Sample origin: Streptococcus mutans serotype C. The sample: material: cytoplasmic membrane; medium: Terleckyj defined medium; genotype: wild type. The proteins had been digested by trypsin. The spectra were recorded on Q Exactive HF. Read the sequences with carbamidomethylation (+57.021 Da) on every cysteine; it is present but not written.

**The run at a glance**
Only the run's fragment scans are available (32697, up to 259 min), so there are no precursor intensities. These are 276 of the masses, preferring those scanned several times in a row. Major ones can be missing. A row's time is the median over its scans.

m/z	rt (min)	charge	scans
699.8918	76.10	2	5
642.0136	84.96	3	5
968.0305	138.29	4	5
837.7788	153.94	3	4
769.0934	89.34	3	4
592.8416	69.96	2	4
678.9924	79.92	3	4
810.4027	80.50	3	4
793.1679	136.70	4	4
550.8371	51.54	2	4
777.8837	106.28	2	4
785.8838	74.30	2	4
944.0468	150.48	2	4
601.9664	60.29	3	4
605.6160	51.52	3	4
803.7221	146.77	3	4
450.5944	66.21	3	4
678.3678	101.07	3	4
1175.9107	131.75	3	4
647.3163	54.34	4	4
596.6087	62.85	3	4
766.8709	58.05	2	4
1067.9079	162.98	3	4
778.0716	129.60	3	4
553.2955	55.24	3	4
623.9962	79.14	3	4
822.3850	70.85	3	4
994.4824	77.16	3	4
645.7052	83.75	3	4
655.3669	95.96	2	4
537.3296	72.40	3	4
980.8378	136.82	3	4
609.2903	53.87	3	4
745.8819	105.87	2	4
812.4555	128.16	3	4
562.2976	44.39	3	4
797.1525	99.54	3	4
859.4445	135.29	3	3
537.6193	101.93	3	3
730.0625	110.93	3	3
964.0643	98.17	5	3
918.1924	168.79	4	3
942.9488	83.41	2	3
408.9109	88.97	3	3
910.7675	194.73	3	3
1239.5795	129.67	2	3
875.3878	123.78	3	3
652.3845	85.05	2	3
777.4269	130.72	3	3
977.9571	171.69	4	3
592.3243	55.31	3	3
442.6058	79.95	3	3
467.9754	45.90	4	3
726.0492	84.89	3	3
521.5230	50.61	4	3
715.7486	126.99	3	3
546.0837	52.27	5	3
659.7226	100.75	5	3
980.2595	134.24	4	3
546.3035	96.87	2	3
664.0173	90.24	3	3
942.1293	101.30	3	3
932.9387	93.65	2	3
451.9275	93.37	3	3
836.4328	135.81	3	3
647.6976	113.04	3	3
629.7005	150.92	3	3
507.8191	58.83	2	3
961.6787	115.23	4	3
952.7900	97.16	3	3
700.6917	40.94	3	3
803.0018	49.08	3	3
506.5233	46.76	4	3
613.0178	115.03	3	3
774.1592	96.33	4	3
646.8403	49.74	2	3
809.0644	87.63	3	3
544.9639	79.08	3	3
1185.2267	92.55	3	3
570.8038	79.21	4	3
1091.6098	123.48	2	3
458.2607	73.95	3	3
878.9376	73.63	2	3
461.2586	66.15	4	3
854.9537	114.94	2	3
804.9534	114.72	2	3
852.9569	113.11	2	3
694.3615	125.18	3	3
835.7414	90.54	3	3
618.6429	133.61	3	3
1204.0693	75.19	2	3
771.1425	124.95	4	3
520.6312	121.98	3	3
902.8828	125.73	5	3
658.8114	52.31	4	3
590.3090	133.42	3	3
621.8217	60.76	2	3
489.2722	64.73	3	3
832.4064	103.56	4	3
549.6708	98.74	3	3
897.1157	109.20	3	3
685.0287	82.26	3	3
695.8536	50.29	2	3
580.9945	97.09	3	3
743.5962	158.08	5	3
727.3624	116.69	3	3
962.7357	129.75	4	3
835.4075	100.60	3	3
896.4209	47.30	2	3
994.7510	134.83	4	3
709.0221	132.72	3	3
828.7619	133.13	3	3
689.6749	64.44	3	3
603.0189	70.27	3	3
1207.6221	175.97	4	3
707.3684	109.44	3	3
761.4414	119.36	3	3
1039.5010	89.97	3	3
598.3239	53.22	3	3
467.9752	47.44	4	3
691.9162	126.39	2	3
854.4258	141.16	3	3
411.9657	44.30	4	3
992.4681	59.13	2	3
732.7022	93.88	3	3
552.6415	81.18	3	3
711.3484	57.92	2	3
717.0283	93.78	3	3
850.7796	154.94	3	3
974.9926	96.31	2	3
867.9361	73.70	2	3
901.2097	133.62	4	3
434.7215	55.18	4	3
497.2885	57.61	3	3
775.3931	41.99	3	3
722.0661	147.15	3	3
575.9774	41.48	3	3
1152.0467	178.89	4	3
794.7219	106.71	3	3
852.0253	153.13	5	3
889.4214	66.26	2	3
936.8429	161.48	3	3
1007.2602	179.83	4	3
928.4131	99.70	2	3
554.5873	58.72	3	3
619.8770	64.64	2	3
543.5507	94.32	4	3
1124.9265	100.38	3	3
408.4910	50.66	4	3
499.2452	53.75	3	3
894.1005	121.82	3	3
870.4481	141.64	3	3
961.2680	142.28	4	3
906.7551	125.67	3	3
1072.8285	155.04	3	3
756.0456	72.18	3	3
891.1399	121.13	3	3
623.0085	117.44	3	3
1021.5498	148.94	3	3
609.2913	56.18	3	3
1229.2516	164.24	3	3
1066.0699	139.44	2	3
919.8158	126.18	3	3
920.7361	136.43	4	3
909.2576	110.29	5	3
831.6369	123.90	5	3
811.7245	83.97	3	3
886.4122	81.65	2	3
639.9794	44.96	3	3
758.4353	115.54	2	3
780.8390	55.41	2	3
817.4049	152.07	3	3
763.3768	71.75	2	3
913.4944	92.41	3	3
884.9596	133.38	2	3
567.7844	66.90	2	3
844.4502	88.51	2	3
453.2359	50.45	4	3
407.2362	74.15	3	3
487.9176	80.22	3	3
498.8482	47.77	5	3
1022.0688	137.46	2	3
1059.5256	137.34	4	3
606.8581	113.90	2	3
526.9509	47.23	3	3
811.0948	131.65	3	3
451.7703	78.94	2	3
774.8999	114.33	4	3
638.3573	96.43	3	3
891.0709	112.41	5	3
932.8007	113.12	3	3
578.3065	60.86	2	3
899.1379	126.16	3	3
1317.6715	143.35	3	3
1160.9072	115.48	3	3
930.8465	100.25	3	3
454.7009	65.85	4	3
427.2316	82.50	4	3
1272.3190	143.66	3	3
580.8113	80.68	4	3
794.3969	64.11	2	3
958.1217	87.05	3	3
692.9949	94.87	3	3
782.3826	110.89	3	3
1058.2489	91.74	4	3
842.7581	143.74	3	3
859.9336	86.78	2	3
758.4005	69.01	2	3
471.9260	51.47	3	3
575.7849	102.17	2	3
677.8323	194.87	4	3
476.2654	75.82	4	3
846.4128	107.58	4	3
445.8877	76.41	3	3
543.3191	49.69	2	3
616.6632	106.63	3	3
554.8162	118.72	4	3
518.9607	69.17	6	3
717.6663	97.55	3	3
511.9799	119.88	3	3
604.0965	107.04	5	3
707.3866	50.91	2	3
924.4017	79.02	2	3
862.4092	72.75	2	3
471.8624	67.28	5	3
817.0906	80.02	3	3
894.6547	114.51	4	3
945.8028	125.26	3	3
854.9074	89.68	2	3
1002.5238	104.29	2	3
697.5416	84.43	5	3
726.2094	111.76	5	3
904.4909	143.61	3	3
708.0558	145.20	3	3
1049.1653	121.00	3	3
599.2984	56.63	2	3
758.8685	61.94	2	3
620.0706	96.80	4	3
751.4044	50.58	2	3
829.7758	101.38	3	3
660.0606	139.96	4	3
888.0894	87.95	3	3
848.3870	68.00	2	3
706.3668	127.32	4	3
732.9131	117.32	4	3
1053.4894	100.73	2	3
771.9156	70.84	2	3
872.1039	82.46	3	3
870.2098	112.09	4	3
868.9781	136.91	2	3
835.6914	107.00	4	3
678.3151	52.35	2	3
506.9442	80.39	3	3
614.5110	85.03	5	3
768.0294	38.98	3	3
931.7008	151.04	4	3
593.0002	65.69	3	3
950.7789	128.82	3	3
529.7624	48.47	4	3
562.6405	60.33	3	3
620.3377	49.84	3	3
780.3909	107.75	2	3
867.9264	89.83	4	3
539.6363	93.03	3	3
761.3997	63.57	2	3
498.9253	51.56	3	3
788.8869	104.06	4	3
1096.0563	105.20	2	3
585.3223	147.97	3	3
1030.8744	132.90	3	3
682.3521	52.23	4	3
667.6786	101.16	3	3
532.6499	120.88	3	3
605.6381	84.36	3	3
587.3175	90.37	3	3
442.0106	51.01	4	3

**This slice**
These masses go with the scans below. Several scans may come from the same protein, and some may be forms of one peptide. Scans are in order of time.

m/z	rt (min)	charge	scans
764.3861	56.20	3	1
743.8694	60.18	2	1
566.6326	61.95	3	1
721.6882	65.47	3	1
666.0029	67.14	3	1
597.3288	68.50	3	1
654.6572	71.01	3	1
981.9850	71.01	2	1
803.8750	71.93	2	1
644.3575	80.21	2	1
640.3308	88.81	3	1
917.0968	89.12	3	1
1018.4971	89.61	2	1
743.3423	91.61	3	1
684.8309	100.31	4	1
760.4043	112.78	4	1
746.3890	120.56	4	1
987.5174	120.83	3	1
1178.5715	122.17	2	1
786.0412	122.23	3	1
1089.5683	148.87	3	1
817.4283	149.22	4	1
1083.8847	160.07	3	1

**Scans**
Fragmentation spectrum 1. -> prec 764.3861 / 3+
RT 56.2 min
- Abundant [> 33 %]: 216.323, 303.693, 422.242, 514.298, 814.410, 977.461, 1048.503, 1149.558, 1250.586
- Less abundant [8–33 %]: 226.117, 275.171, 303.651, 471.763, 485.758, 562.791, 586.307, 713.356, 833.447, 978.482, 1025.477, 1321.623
Peak annotations: [(275.171, "y3 +GAK"), (422.242, "y4 +F"), (713.356, "y7 +GAY"), (814.410, "y8 +T"), (977.461, "y9 +Y"), (1048.503, "y10 +A"), (1149.558, "y11 +T"), (1250.586, "y12 +T"), (1321.623, "y13 +A"), (1025.477, "y20^2"), (833.447, "b8"), (485.758, "b9^2 +H"), (562.791, "b11-H2O^2")]
Interpretation: KLFSVNSGHATTAYTGAYFGAK (prob. 99%)

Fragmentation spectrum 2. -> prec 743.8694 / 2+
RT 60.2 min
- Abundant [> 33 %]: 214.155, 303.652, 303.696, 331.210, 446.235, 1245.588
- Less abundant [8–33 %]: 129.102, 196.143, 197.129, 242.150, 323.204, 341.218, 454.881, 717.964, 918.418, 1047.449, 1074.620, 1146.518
Peak annotations: [(331.210, "y3 +GVR"), (446.235, "y4 +N(+0.98)"), (918.418, "y8"), (1047.449, "y9 +E"), (1146.518, "y10 +V"), (1245.588, "y11 +V"), (242.150, "b2 +QI"), (341.218, "b3 +V"), (323.204, "b3-H2O"), (214.155, "a2")]
Interpretation: QIVVEDELDN(+0.98)GVR (prob. 99%)

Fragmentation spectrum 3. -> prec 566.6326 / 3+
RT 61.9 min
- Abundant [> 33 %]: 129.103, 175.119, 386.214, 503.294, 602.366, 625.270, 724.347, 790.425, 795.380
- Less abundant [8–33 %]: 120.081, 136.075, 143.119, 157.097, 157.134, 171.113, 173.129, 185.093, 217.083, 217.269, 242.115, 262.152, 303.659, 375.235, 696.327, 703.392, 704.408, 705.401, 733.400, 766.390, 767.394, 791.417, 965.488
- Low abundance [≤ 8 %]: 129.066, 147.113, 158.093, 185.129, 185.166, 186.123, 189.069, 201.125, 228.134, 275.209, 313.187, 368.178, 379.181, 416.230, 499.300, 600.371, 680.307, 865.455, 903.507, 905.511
Peak annotations: [(175.119, "y1 +R"), (262.152, "y2 +S"), (375.235, "y3 +I"), (503.294, "y4 +Q"), (602.366, "y5 +V"), (733.400, "y6 +M"), (790.425, "y7 +G"), (903.507, "y8 +I"), (368.178, "b3 +VMH"), (625.270, "b6 +GEA"), (724.347, "b7 +V"), (795.380, "b8 +A"), (965.488, "b10 +IG"), (158.093, "y1-NH3"), (143.119, "int. AV-CO"), (157.134, "int. AI-CO"), (171.113, "int. AV"), (173.129, "int. IS-CO"), (185.129, "int. AI"), (189.069, "int. GM"), (201.125, "int. IS"), (228.134, "int. VQ")]
Interpretation: VMHGEAVAIGMVQISR (prob. 99%)

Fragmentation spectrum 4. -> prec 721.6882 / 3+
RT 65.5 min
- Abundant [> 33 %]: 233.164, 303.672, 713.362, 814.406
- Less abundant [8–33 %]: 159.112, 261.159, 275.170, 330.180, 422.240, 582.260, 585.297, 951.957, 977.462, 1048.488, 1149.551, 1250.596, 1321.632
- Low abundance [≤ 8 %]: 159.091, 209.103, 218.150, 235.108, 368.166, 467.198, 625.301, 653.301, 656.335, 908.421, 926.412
Against scan 1, this peptide measures about 128.09 Da lighter. Shared peaks include scan 1's y4, y7, y8, y9, y10, y11, y12 and y13.
Peak annotations: [(218.150, "y2 +AK"), (275.170, "y3 +G"), (422.240, "y4 +F"), (585.297, "y5 +Y"), (656.335, "y6 +A"), (713.362, "y7 +G"), (814.406, "y8 +T"), (977.462, "y9 +Y"), (1048.488, "y10 +A"), (1149.551, "y11 +T"), (1250.596, "y12 +T"), (1321.632, "y13 +A"), (908.421, "y18^2"), (951.957, "y19^2 +S"), (261.159, "b2 +LF"), (330.180, "b3-H2O"), (233.164, "a2"), (209.103, "int. HA"), (235.108, "int. FS")]
Interpretation: LFSVNSGHATTAYTGAYFGAK (prob. 99%)

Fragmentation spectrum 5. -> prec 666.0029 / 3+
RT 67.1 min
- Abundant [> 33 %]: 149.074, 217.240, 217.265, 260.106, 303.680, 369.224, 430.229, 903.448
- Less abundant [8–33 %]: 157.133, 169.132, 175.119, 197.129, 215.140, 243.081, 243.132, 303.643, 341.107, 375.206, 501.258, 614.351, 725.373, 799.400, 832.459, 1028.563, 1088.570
Peak annotations: [(430.229, "y4"), (501.258, "y5 +A"), (614.351, "y6 +I"), (260.106, "b2 +MQ"), (243.081, "b2-NH3")]
Interpretation: MQITQGMDGHGILIAPADK (prob. 60%); alternatively none of these (prob. 40%)

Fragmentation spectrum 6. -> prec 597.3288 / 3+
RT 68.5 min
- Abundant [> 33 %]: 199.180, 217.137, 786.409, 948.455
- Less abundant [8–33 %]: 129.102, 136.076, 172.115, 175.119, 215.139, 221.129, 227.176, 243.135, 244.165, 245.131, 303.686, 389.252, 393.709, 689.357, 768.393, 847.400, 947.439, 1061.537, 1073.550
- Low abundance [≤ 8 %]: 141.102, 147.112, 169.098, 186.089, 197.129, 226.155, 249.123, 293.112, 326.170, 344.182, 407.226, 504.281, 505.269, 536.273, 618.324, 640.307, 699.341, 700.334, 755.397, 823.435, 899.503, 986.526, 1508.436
Peak annotations: [(147.112, "y1 +K"), (389.252, "y4 +GGK"), (504.281, "y5 +N(+0.98)"), (618.324, "y6 +N"), (689.357, "y7 +A"), (786.409, "y8 +P"), (393.709, "y8^2"), (899.503, "y9 +I"), (986.526, "y10 +S"), (1073.550, "y11 +S"), (227.176, "b2 +LI"), (129.102, "y1-H2O"), (199.180, "a2"), (326.170, "int. LET-H2O"), (344.182, "int. LET")]
Interpretation: LILETFSSIPANN(+0.98)GGKK (prob. 98%)

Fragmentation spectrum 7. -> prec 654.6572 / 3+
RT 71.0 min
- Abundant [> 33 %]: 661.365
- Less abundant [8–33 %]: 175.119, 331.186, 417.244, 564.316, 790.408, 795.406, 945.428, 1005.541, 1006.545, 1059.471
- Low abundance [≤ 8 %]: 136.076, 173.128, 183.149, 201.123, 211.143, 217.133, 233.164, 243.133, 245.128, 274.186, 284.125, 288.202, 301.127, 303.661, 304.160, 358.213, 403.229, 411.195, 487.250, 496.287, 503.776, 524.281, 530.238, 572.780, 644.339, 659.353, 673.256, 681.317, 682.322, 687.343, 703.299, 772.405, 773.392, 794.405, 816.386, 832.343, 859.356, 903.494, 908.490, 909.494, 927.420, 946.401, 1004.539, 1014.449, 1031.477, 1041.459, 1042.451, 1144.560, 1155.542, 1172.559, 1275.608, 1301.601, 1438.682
Peak annotations: [(175.119, "y1 +R"), (304.160, "y2 +E"), (417.244, "y3 +I"), (564.316, "y4 +F"), (661.365, "y5 +P"), (331.186, "y5^2"), (790.408, "y6 +E"), (903.494, "y7 +L"), (1275.608, "y10 +EEN"), (1438.682, "y11 +Y"), (201.123, "b2 +LS"), (524.281, "b5 +SVH"), (687.343, "b6 +Y"), (816.386, "b7 +E"), (945.428, "b8 +E"), (1059.471, "b9 +N"), (530.238, "b9^2"), (1172.559, "b10 +L"), (1301.601, "b11 +E"), (644.339, "y5-NH3"), (927.420, "b8-H2O"), (1041.459, "b9-H2O"), (1042.451, "b9-NH3"), (173.128, "a2"), (496.287, "a5"), (659.353, "a6"), (1031.477, "a9"), (1144.560, "a10"), (217.133, "int. PF-CO"), (243.133, "int. LE"), (245.128, "int. PF"), (301.127, "int. HY"), (358.213, "int. PFI"), (411.195, "int. SSVH"), (487.250, "int. LEPF"), (136.076, "imm Y")]
Interpretation: LSSVHYEENLEPFIER (prob. 99%)
Probable second peptide in the scan: DSVPIIYDEVR, charge 2, m/z 653.34; its peaks: y2 274.186, y3 403.229, y5 681.317, y6 794.405, y8 1004.539

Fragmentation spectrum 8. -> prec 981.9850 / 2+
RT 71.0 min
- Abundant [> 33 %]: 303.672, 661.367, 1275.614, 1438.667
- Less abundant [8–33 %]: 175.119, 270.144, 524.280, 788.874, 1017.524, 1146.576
Peak annotations: [(175.119, "y1 +R"), (661.367, "y5"), (1017.524, "y8 +NLE"), (1146.576, "y9 +E"), (1275.614, "y10 +E"), (1438.667, "y11 +Y"), (524.280, "b5"), (270.144, "b3-H2O")]
Interpretation: LSSVHYEENLEPFIER picked at isotope +1 (prob. 90%)

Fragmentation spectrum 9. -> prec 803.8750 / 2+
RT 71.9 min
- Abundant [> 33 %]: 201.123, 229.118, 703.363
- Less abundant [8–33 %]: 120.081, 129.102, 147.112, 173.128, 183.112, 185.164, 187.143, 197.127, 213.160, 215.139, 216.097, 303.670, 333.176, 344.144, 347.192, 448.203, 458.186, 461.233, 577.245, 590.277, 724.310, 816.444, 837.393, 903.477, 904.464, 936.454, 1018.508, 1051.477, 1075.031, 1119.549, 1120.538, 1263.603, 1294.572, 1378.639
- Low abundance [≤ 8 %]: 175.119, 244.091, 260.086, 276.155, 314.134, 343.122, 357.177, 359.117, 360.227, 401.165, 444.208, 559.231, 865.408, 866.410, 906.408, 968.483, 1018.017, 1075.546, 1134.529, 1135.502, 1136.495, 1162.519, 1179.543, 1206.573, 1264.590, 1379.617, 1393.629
Peak annotations: [(147.112, "y1 +K"), (276.155, "y2 +E"), (347.192, "y3 +A"), (461.233, "y4 +N"), (590.277, "y5 +E"), (703.363, "y6 +L"), (816.444, "y7 +I"), (903.477, "y8 +S"), (1018.508, "y9 +D"), (1119.549, "y10 +T"), (1206.573, "y11 +S"), (1263.603, "y12 +G"), (1378.639, "y13 +D"), (229.118, "b2 +DL"), (344.144, "b3 +D"), (401.165, "b4 +G"), (129.102, "y1-H2O"), (444.208, "y4-NH3"), (201.123, "a2"), (216.097, "int. EN-CO"), (244.091, "int. EN"), (260.086, "int. DGS"), (357.177, "int. LEN")]
Interpretation: DLDGSTDSILENAEK (prob. 99%)

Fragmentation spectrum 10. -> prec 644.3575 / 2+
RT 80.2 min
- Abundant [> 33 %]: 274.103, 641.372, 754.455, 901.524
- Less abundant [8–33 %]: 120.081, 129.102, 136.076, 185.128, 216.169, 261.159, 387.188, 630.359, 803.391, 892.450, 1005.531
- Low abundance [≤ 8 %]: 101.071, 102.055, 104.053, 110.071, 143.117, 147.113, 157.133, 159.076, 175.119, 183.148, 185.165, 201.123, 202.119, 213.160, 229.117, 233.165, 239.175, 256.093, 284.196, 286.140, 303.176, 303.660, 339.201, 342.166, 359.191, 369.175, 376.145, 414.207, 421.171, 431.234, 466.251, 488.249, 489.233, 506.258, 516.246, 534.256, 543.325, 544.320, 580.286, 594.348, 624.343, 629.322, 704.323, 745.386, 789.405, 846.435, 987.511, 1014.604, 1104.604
Peak annotations: [(175.119, "y1 +R"), (303.176, "y3 +GA"), (431.234, "y4 +Q"), (544.320, "y5 +L"), (641.372, "y6 +P"), (754.455, "y7 +L"), (901.524, "y8 +F"), (1014.604, "y9 +L"), (159.076, "b2 +TG"), (274.103, "b3 +D"), (387.188, "b4 +L"), (534.256, "b5 +F"), (414.207, "y4-NH3"), (624.343, "y6-NH3"), (256.093, "b3-H2O"), (369.175, "b4-H2O"), (516.246, "b5-H2O"), (629.322, "b6-H2O"), (359.191, "a4"), (506.258, "a5"), (201.123, "int. DL-CO"), (229.117, "int. DL"), (233.165, "int. LF-CO"), (261.159, "int. LF"), (286.140, "int. GDL"), (339.201, "int. PLQ"), (101.071, "imm Q"), (120.081, "imm F")]
Interpretation: TGDLFLPLQGAR (prob. 99%)
Probable second peptide in the scan: DFKPDTVIAVGGGSALDAAK, charge 3, m/z 644.67; its peaks: y1 147.113, b4 488.249, b6 704.323, y9 789.405, b7 803.391, y10 846.435, b9 987.511

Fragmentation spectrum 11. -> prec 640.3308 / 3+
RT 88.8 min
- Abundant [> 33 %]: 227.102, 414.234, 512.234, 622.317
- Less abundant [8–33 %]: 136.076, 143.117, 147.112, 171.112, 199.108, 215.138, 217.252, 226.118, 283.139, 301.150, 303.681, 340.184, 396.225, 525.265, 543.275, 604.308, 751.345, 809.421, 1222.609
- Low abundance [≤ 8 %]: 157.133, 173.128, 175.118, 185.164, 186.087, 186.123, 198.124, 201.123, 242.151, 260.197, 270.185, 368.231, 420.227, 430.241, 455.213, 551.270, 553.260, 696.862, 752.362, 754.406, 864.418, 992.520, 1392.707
Peak annotations: [(147.112, "y1 +K"), (260.197, "y2 +L"), (420.227, "y3 +C"), (551.270, "y4 +M"), (751.345, "y6 +EA"), (864.418, "y7 +I"), (992.520, "y8 +K"), (1222.609, "y10 +TE"), (1392.707, "y12 +GI"), (696.862, "y12^2"), (809.421, "y14^2 +PQ"), (171.112, "b2 +GL"), (143.117, "a2"), (283.139, "int. PQG"), (396.225, "int. PQGI")]
Interpretation: GLMPQGITEKIEAMCLK (prob. 99%)

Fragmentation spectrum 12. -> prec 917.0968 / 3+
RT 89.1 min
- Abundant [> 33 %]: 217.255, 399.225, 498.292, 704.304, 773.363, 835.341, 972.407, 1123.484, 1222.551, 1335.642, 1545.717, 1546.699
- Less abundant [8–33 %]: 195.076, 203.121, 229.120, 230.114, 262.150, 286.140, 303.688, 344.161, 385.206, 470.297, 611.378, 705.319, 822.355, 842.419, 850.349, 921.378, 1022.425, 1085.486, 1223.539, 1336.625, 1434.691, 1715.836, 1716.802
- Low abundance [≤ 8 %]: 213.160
Peak annotations: [(704.304, "y6"), (835.341, "y7 +M"), (972.407, "y8 +H"), (1085.486, "y9 +L"), (1545.717, "y13"), (773.363, "y13^2"), (1715.836, "y15 +GL"), (230.114, "b2 +TQ"), (921.378, "b8")]
Interpretation: TQGNYNNEIGLPYTVLHMPDDTEK (prob. 90%)

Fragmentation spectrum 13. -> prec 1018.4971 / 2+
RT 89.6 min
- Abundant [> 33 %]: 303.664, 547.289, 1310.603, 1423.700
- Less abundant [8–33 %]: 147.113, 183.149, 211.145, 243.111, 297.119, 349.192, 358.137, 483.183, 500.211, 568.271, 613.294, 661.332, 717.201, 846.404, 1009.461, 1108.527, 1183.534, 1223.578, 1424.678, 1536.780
Peak annotations: [(147.113, "y1 +K"), (349.192, "y3 +AM"), (547.289, "y5 +PT"), (661.332, "y6 +N"), (846.404, "y8 +NA"), (1009.461, "y9 +Y"), (1108.527, "y10 +V"), (1223.578, "y11 +D"), (1310.603, "y12 +S"), (1423.700, "y13 +L"), (1536.780, "y14 +I"), (500.211, "b6"), (613.294, "b7 +I"), (297.119, "b4-NH3"), (483.183, "b6-NH3"), (243.111, "int. ANG"), (358.137, "int. NGAD")]
Interpretation: AANGADILSDVYNANPTAMK (prob. 90%)

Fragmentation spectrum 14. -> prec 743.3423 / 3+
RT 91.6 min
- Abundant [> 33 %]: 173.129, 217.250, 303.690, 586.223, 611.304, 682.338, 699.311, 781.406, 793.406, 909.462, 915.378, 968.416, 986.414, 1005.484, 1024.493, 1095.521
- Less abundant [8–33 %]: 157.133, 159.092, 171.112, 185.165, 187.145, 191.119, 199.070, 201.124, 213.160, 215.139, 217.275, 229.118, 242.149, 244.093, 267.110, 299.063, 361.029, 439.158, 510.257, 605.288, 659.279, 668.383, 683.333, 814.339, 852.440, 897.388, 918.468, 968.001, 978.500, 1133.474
Peak annotations: [(510.257, "y4"), (611.304, "y5 +T"), (682.338, "y6 +A"), (781.406, "y7 +V"), (852.440, "y8 +A"), (909.462, "y9 +G"), (1024.493, "y10 +N(+0.98)"), (1095.521, "y11 +A"), (439.158, "b4"), (586.223, "b5 +F"), (699.311, "b6 +I"), (814.339, "b7 +D"), (915.378, "b8 +T"), (986.414, "b9 +A"), (1133.474, "b10 +F"), (897.388, "b8-H2O"), (968.416, "b9-H2O"), (171.112, "int. AV"), (201.124, "int. ID-CO"), (229.118, "int. ID"), (242.149, "int. AVA"), (244.093, "int. AN(+0.98)G"), (267.110, "int. HE")]
Interpretation: DGHEFIDTAFAN(+0.98)GAVATFSEK (prob. 90%)

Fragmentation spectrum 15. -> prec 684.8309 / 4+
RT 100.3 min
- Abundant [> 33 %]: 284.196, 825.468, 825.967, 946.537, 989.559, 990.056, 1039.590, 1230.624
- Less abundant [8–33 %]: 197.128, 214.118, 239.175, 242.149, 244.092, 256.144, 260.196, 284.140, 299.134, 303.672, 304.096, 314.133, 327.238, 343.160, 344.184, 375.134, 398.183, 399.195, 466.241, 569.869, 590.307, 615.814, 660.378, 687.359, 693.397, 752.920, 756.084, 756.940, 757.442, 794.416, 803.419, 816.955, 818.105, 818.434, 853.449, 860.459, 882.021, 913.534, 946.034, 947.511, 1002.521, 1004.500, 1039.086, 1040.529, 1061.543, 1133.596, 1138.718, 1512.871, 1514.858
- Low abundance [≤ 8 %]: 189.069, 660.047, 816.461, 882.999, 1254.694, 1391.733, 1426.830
Peak annotations: [(399.195, "y3 +HDK"), (1002.521, "y8"), (1230.624, "y10 +PM"), (615.814, "y10^2"), (693.397, "y6-H2O")]
Interpretation: FGLPTDYSPWNVEPMYQALKHDK (prob. 60%); alternatively none of these (prob. 40%)

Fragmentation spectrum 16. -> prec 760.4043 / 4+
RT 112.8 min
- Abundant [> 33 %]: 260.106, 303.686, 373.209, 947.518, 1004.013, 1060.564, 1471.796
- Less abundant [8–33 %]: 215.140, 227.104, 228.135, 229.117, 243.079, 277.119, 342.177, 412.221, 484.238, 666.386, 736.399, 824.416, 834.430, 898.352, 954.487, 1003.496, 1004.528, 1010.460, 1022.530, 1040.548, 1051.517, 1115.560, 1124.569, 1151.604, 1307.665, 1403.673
Peak annotations: [(373.209, "y3 +PEK"), (834.430, "y7"), (947.518, "y8 +I"), (1471.796, "y13"), (736.399, "y13^2"), (260.106, "b2 +MQ"), (243.079, "b2-NH3")]
Interpretation: MQITQGMDGHGILIAPADKIINSFLPEK picked at isotope +1 (prob. 60%); alternatively none of these (prob. 40%)

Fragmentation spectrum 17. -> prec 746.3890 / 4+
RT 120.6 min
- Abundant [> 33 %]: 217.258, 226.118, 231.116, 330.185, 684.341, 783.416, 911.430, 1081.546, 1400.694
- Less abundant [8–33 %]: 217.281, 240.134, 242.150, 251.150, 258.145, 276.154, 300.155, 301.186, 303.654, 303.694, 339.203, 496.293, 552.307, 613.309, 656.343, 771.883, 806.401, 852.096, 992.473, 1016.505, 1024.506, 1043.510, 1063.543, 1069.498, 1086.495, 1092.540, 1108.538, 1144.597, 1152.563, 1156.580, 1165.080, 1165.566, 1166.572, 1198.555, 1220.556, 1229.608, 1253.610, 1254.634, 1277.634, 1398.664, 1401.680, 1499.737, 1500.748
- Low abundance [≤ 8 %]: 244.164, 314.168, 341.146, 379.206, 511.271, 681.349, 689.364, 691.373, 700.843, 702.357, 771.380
Peak annotations: [(276.154, "y2 +EK"), (552.307, "y4 +YL"), (681.349, "y5 +E"), (314.168, "y7^3 +MK"), (1220.556, "y9 +E(+21.98)E"), (1108.538, "y19^2"), (1165.080, "y20^2 +L"), (1277.634, "y22^2 +PQ"), (852.096, "y22^3"), (231.116, "b2 +MV"), (330.185, "b3 +V"), (258.145, "y2-H2O"), (1156.580, "y20-NH3^2"), (339.203, "int. PQL")]
Interpretation: MVVVPQLGQAAINQISLEEMKEYLEK and a sodium ion in place of a proton (+21.982 Da), position not fixed by the fragments (prob. 40%); alternatively none of these (prob. 60%)

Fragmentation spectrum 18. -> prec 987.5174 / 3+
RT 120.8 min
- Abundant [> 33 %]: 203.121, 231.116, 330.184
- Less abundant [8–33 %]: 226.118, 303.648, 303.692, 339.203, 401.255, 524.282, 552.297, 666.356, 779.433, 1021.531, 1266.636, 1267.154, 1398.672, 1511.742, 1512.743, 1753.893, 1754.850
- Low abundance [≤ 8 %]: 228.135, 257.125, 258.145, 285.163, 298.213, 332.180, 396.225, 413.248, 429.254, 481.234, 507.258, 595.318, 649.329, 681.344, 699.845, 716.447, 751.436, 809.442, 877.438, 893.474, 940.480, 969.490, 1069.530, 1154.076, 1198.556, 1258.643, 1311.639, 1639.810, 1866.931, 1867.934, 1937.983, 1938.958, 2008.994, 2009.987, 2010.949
Peak annotations: [(552.297, "y4"), (681.344, "y5 +E"), (809.442, "y6 +K"), (940.480, "y7 +M"), (1069.530, "y8 +E"), (1198.556, "y9 +E"), (1311.639, "y10 +L"), (1398.672, "y11 +S"), (699.845, "y11^2"), (1511.742, "y12 +I"), (1639.810, "y13 +Q"), (1753.893, "y14 +N"), (877.438, "y14^2"), (1866.931, "y15 +I"), (1937.983, "y16 +A"), (969.490, "y16^2"), (2008.994, "y17 +A"), (1154.076, "y20^2 +LGQ"), (1266.636, "y22^2 +PQ"), (231.116, "b2 +MV"), (330.184, "b3 +V"), (429.254, "b4 +V"), (258.145, "y2-H2O"), (396.225, "y6-H2O^2"), (203.121, "a2"), (401.255, "a4"), (226.118, "int. PQ"), (228.135, "int. IN"), (257.125, "int. GQA"), (298.213, "int. VVV"), (339.203, "int. PQL"), (524.282, "int. PQLGQ"), (595.318, "int. PQLGQA"), (1512.743, "y12 iso1"), (1867.934, "y15 iso1"), (2009.987, "y17 iso1")]
Interpretation: MVVVPQLGQAAINQISLEEMKEYLEK (prob. 99%)

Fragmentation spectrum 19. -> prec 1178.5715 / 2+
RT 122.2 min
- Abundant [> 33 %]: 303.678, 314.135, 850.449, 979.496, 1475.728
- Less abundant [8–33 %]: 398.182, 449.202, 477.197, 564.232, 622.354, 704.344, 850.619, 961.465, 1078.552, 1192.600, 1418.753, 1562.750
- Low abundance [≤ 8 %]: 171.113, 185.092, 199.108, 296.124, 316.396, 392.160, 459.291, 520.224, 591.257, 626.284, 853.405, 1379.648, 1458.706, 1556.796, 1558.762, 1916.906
Peak annotations: [(459.291, "y4"), (622.354, "y5 +Y"), (850.449, "y7 +PM"), (979.496, "y8 +E"), (1078.552, "y9 +V"), (1192.600, "y10 +N"), (1475.728, "y12 +PW"), (1562.750, "y13 +S"), (961.465, "y8-H2O"), (1458.706, "y12-NH3"), (171.113, "int. GL"), (185.092, "int. SP"), (199.108, "int. PT"), (296.124, "int. PTD-H2O"), (314.135, "int. PTD"), (392.160, "int. PMY"), (398.182, "int. PWN"), (477.197, "int. PTDY"), (520.224, "int. PMYQ"), (564.232, "int. PTDYS"), (591.257, "int. PMYQA"), (704.344, "int. PMYQAL")]
Interpretation: FGLPTDYSPWNVEPMYQALK (prob. 90%)

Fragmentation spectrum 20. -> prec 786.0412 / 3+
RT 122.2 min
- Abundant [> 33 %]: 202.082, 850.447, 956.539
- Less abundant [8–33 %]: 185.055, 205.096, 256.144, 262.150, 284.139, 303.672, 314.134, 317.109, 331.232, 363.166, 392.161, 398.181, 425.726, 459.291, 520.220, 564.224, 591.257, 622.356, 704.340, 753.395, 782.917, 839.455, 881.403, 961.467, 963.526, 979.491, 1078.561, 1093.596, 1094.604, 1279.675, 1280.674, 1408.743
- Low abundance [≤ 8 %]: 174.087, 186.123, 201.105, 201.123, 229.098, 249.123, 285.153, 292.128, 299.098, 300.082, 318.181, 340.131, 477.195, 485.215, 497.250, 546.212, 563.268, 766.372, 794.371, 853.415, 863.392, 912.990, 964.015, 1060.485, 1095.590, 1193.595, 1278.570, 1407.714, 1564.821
The same neutral mass as scan 19, in a different charge state and at about the same time. Shared peaks include that scan's y4, y5, y7, y8 and y9.
Peak annotations: [(331.232, "y3 +ALK"), (459.291, "y4 +Q"), (622.356, "y5 +Y"), (753.395, "y6 +M"), (850.447, "y7 +P"), (425.726, "y7^2"), (979.491, "y8 +E"), (1078.561, "y9 +V"), (205.096, "b2 +FG"), (318.181, "b3 +L"), (794.371, "b7"), (881.403, "b8 +S"), (1278.570, "b11 +PWN"), (863.392, "b8-H2O"), (766.372, "a7"), (314.134, "int. PTD"), (363.166, "int. YQA"), (392.161, "int. PMY"), (398.181, "int. PWN"), (477.195, "int. PTDY"), (485.215, "int. SPWN"), (497.250, "int. PWNV"), (520.220, "int. PMYQ"), (591.257, "int. PMYQA"), (704.340, "int. PMYQAL")]
Interpretation: FGLPTDYSPWNVEPMYQALK (prob. 90%)

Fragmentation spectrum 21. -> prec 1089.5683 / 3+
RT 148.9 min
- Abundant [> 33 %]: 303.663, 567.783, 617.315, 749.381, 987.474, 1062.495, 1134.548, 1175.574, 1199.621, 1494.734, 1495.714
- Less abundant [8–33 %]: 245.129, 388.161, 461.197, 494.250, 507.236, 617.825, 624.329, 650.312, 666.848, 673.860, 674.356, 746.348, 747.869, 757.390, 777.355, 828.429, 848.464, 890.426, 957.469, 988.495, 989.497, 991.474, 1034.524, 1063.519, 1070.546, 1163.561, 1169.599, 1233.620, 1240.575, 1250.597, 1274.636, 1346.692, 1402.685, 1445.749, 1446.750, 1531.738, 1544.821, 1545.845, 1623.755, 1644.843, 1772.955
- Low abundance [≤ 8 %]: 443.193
Peak annotations: [(650.312, "y6"), (749.381, "y7 +V"), (848.464, "y8 +V"), (1034.524, "y9 +W"), (1163.561, "y10 +E"), (1250.597, "y11 +S"), (1494.734, "y13 +PF"), (747.869, "y13^2"), (1623.755, "y14 +E"), (989.497, "b9"), (1199.621, "b11 +PL"), (1346.692, "b12 +F"), (673.860, "b12^2"), (1445.749, "b13 +V"), (1544.821, "b14 +V"), (1772.955, "b16 +VE"), (461.197, "int. EPFS"), (746.348, "int. PFSEWV"), (1446.750, "b13 iso1")]
Interpretation: IVPAQVHEDPLFVVVEPFSEWVVETAAMK (prob. 90%)
Probable second peptide in the scan: SNWFLEQVIATADEELASR, charge 2, m/z 1090.04; its peaks: b3 388.161, b6 777.355, y10 1062.495, y11 1175.574, y14 1531.738

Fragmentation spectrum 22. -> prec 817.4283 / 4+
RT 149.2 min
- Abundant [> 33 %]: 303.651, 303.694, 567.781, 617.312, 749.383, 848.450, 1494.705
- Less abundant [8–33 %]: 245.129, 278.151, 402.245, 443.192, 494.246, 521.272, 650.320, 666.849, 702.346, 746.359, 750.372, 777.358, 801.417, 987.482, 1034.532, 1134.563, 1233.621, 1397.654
Same neutral mass as scan 21, in a different charge state and at about the same time. Shared peaks include that scan's y6, y7, y8, y9 and y13.
Peak annotations: [(278.151, "y2 +MK"), (521.272, "y5 +TAA"), (650.320, "y6 +E"), (749.383, "y7 +V"), (848.450, "y8 +V"), (1034.532, "y9 +W"), (1397.654, "y12 +FSE"), (1494.705, "y13 +P")]
Interpretation: IVPAQVHEDPLFVVVEPFSEWVVETAAMK (prob. 90%)

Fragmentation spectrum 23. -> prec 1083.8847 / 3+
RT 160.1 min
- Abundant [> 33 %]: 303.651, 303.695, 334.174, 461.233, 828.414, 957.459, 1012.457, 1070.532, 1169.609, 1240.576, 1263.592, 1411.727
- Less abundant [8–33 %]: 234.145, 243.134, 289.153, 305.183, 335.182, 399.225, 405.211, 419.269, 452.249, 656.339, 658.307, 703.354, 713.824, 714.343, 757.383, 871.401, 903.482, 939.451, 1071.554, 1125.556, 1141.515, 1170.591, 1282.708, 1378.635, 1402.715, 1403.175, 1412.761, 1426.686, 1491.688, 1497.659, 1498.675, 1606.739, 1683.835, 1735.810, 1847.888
Compared with scan 9, the neutral mass is about 1642.90 Da heavier. Shared peaks include scan 9's y4, y6, y8, y12 and y13.
Peak annotations: [(461.233, "y4"), (703.354, "y6 +LE"), (903.482, "y8 +SI"), (452.249, "y8^2"), (1263.592, "y12"), (1378.635, "y13 +D"), (1491.688, "y14 +L"), (1606.739, "y15 +D"), (1847.888, "y17 +LK"), (334.174, "b3 +YGL"), (1402.715, "b12"), (399.225, "int. IADV")]
Interpretation: YGLIADVELWEILKDLDGSTDSILENAEK (prob. 90%)
Probable second peptide in the scan: VSAERDPEQIDWAADGVEIVLEATGFFASK, charge 3, m/z 1084.20; its peaks: y2 234.145, y3 305.183, y6 656.339, b6 658.307, y7 757.383, y9 957.459, b9 1012.457, y11 1169.609, b11 1240.576

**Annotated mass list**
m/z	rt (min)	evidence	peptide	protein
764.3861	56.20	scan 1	KLFSVNSGHATTAYTGAYFGAK	mtlD
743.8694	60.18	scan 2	QIVVEDELDN(+0.98)GVR	aroB
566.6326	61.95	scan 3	VMHGEAVAIGMVQISR	aroB
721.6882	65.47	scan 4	LFSVNSGHATTAYTGAYFGAK	mtlD
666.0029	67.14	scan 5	MQITQGMDGHGILIAPADK (uncertain)	murF, if the peptide is right
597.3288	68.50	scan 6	LILETFSSIPANN(+0.98)GGKK	murF
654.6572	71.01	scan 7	LSSVHYEENLEPFIER	mtlD
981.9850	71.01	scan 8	LSSVHYEENLEPFIER picked at isotope +1	mtlD
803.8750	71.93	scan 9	DLDGSTDSILENAEK	aroB
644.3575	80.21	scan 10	TGDLFLPLQGAR	murF
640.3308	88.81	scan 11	GLMPQGITEKIEAMCLK	a variant or close relative of aroB
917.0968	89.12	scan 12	TQGNYNNEIGLPYTVLHMPDDTEK	murF
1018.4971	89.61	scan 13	AANGADILSDVYNANPTAMK	murF
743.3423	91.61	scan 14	DGHEFIDTAFAN(+0.98)GAVATFSEK	murF
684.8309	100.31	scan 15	FGLPTDYSPWNVEPMYQALKHDK (uncertain)	aroB, if the peptide is right
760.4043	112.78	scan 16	MQITQGMDGHGILIAPADKIINSFLPEK picked at isotope +1 (uncertain)	murF, if the peptide is right
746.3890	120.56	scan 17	MVVVPQLGQAAINQISLEEMKEYLEK with a sodium ion in place of a proton (+21.982 Da) (unlocalised) (only a guess)	aroB, if the peptide is right
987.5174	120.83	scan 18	MVVVPQLGQAAINQISLEEMKEYLEK	aroB
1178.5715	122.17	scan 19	FGLPTDYSPWNVEPMYQALK	aroB
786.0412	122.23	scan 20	FGLPTDYSPWNVEPMYQALK	aroB
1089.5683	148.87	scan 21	IVPAQVHEDPLFVVVEPFSEWVVETAAMK	mtlD
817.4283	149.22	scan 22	IVPAQVHEDPLFVVVEPFSEWVVETAAMK	mtlD
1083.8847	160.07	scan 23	YGLIADVELWEILKDLDGSTDSILENAEK	aroB

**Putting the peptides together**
- Scans 1, 4, 7, 8, 21 and 22: 4 peptides of Mannitol-1-phosphate 5-dehydrogenase (mtlD, Q02418). These scans cover residues 163-191 and 197-234 of its 382 residues.
- Scans 2, 3, 9, 11, 18, 19, 20 and 23: 7 peptides of 3-dehydroquinate synthase (aroB, Q8DUW2) or of its close relatives. Scans 15 and 17 may belong here too.
- Scans 6, 10, 12, 13 and 14: 5 peptides of UDP-N-acetylmuramoyl-tripeptide--D-alanyl-D-alanine ligase (murF, Q8DV96). These scans cover residues 38-70, 132-155 and 315-351 of its 452 residues. Scans 5 and 16 may belong here too.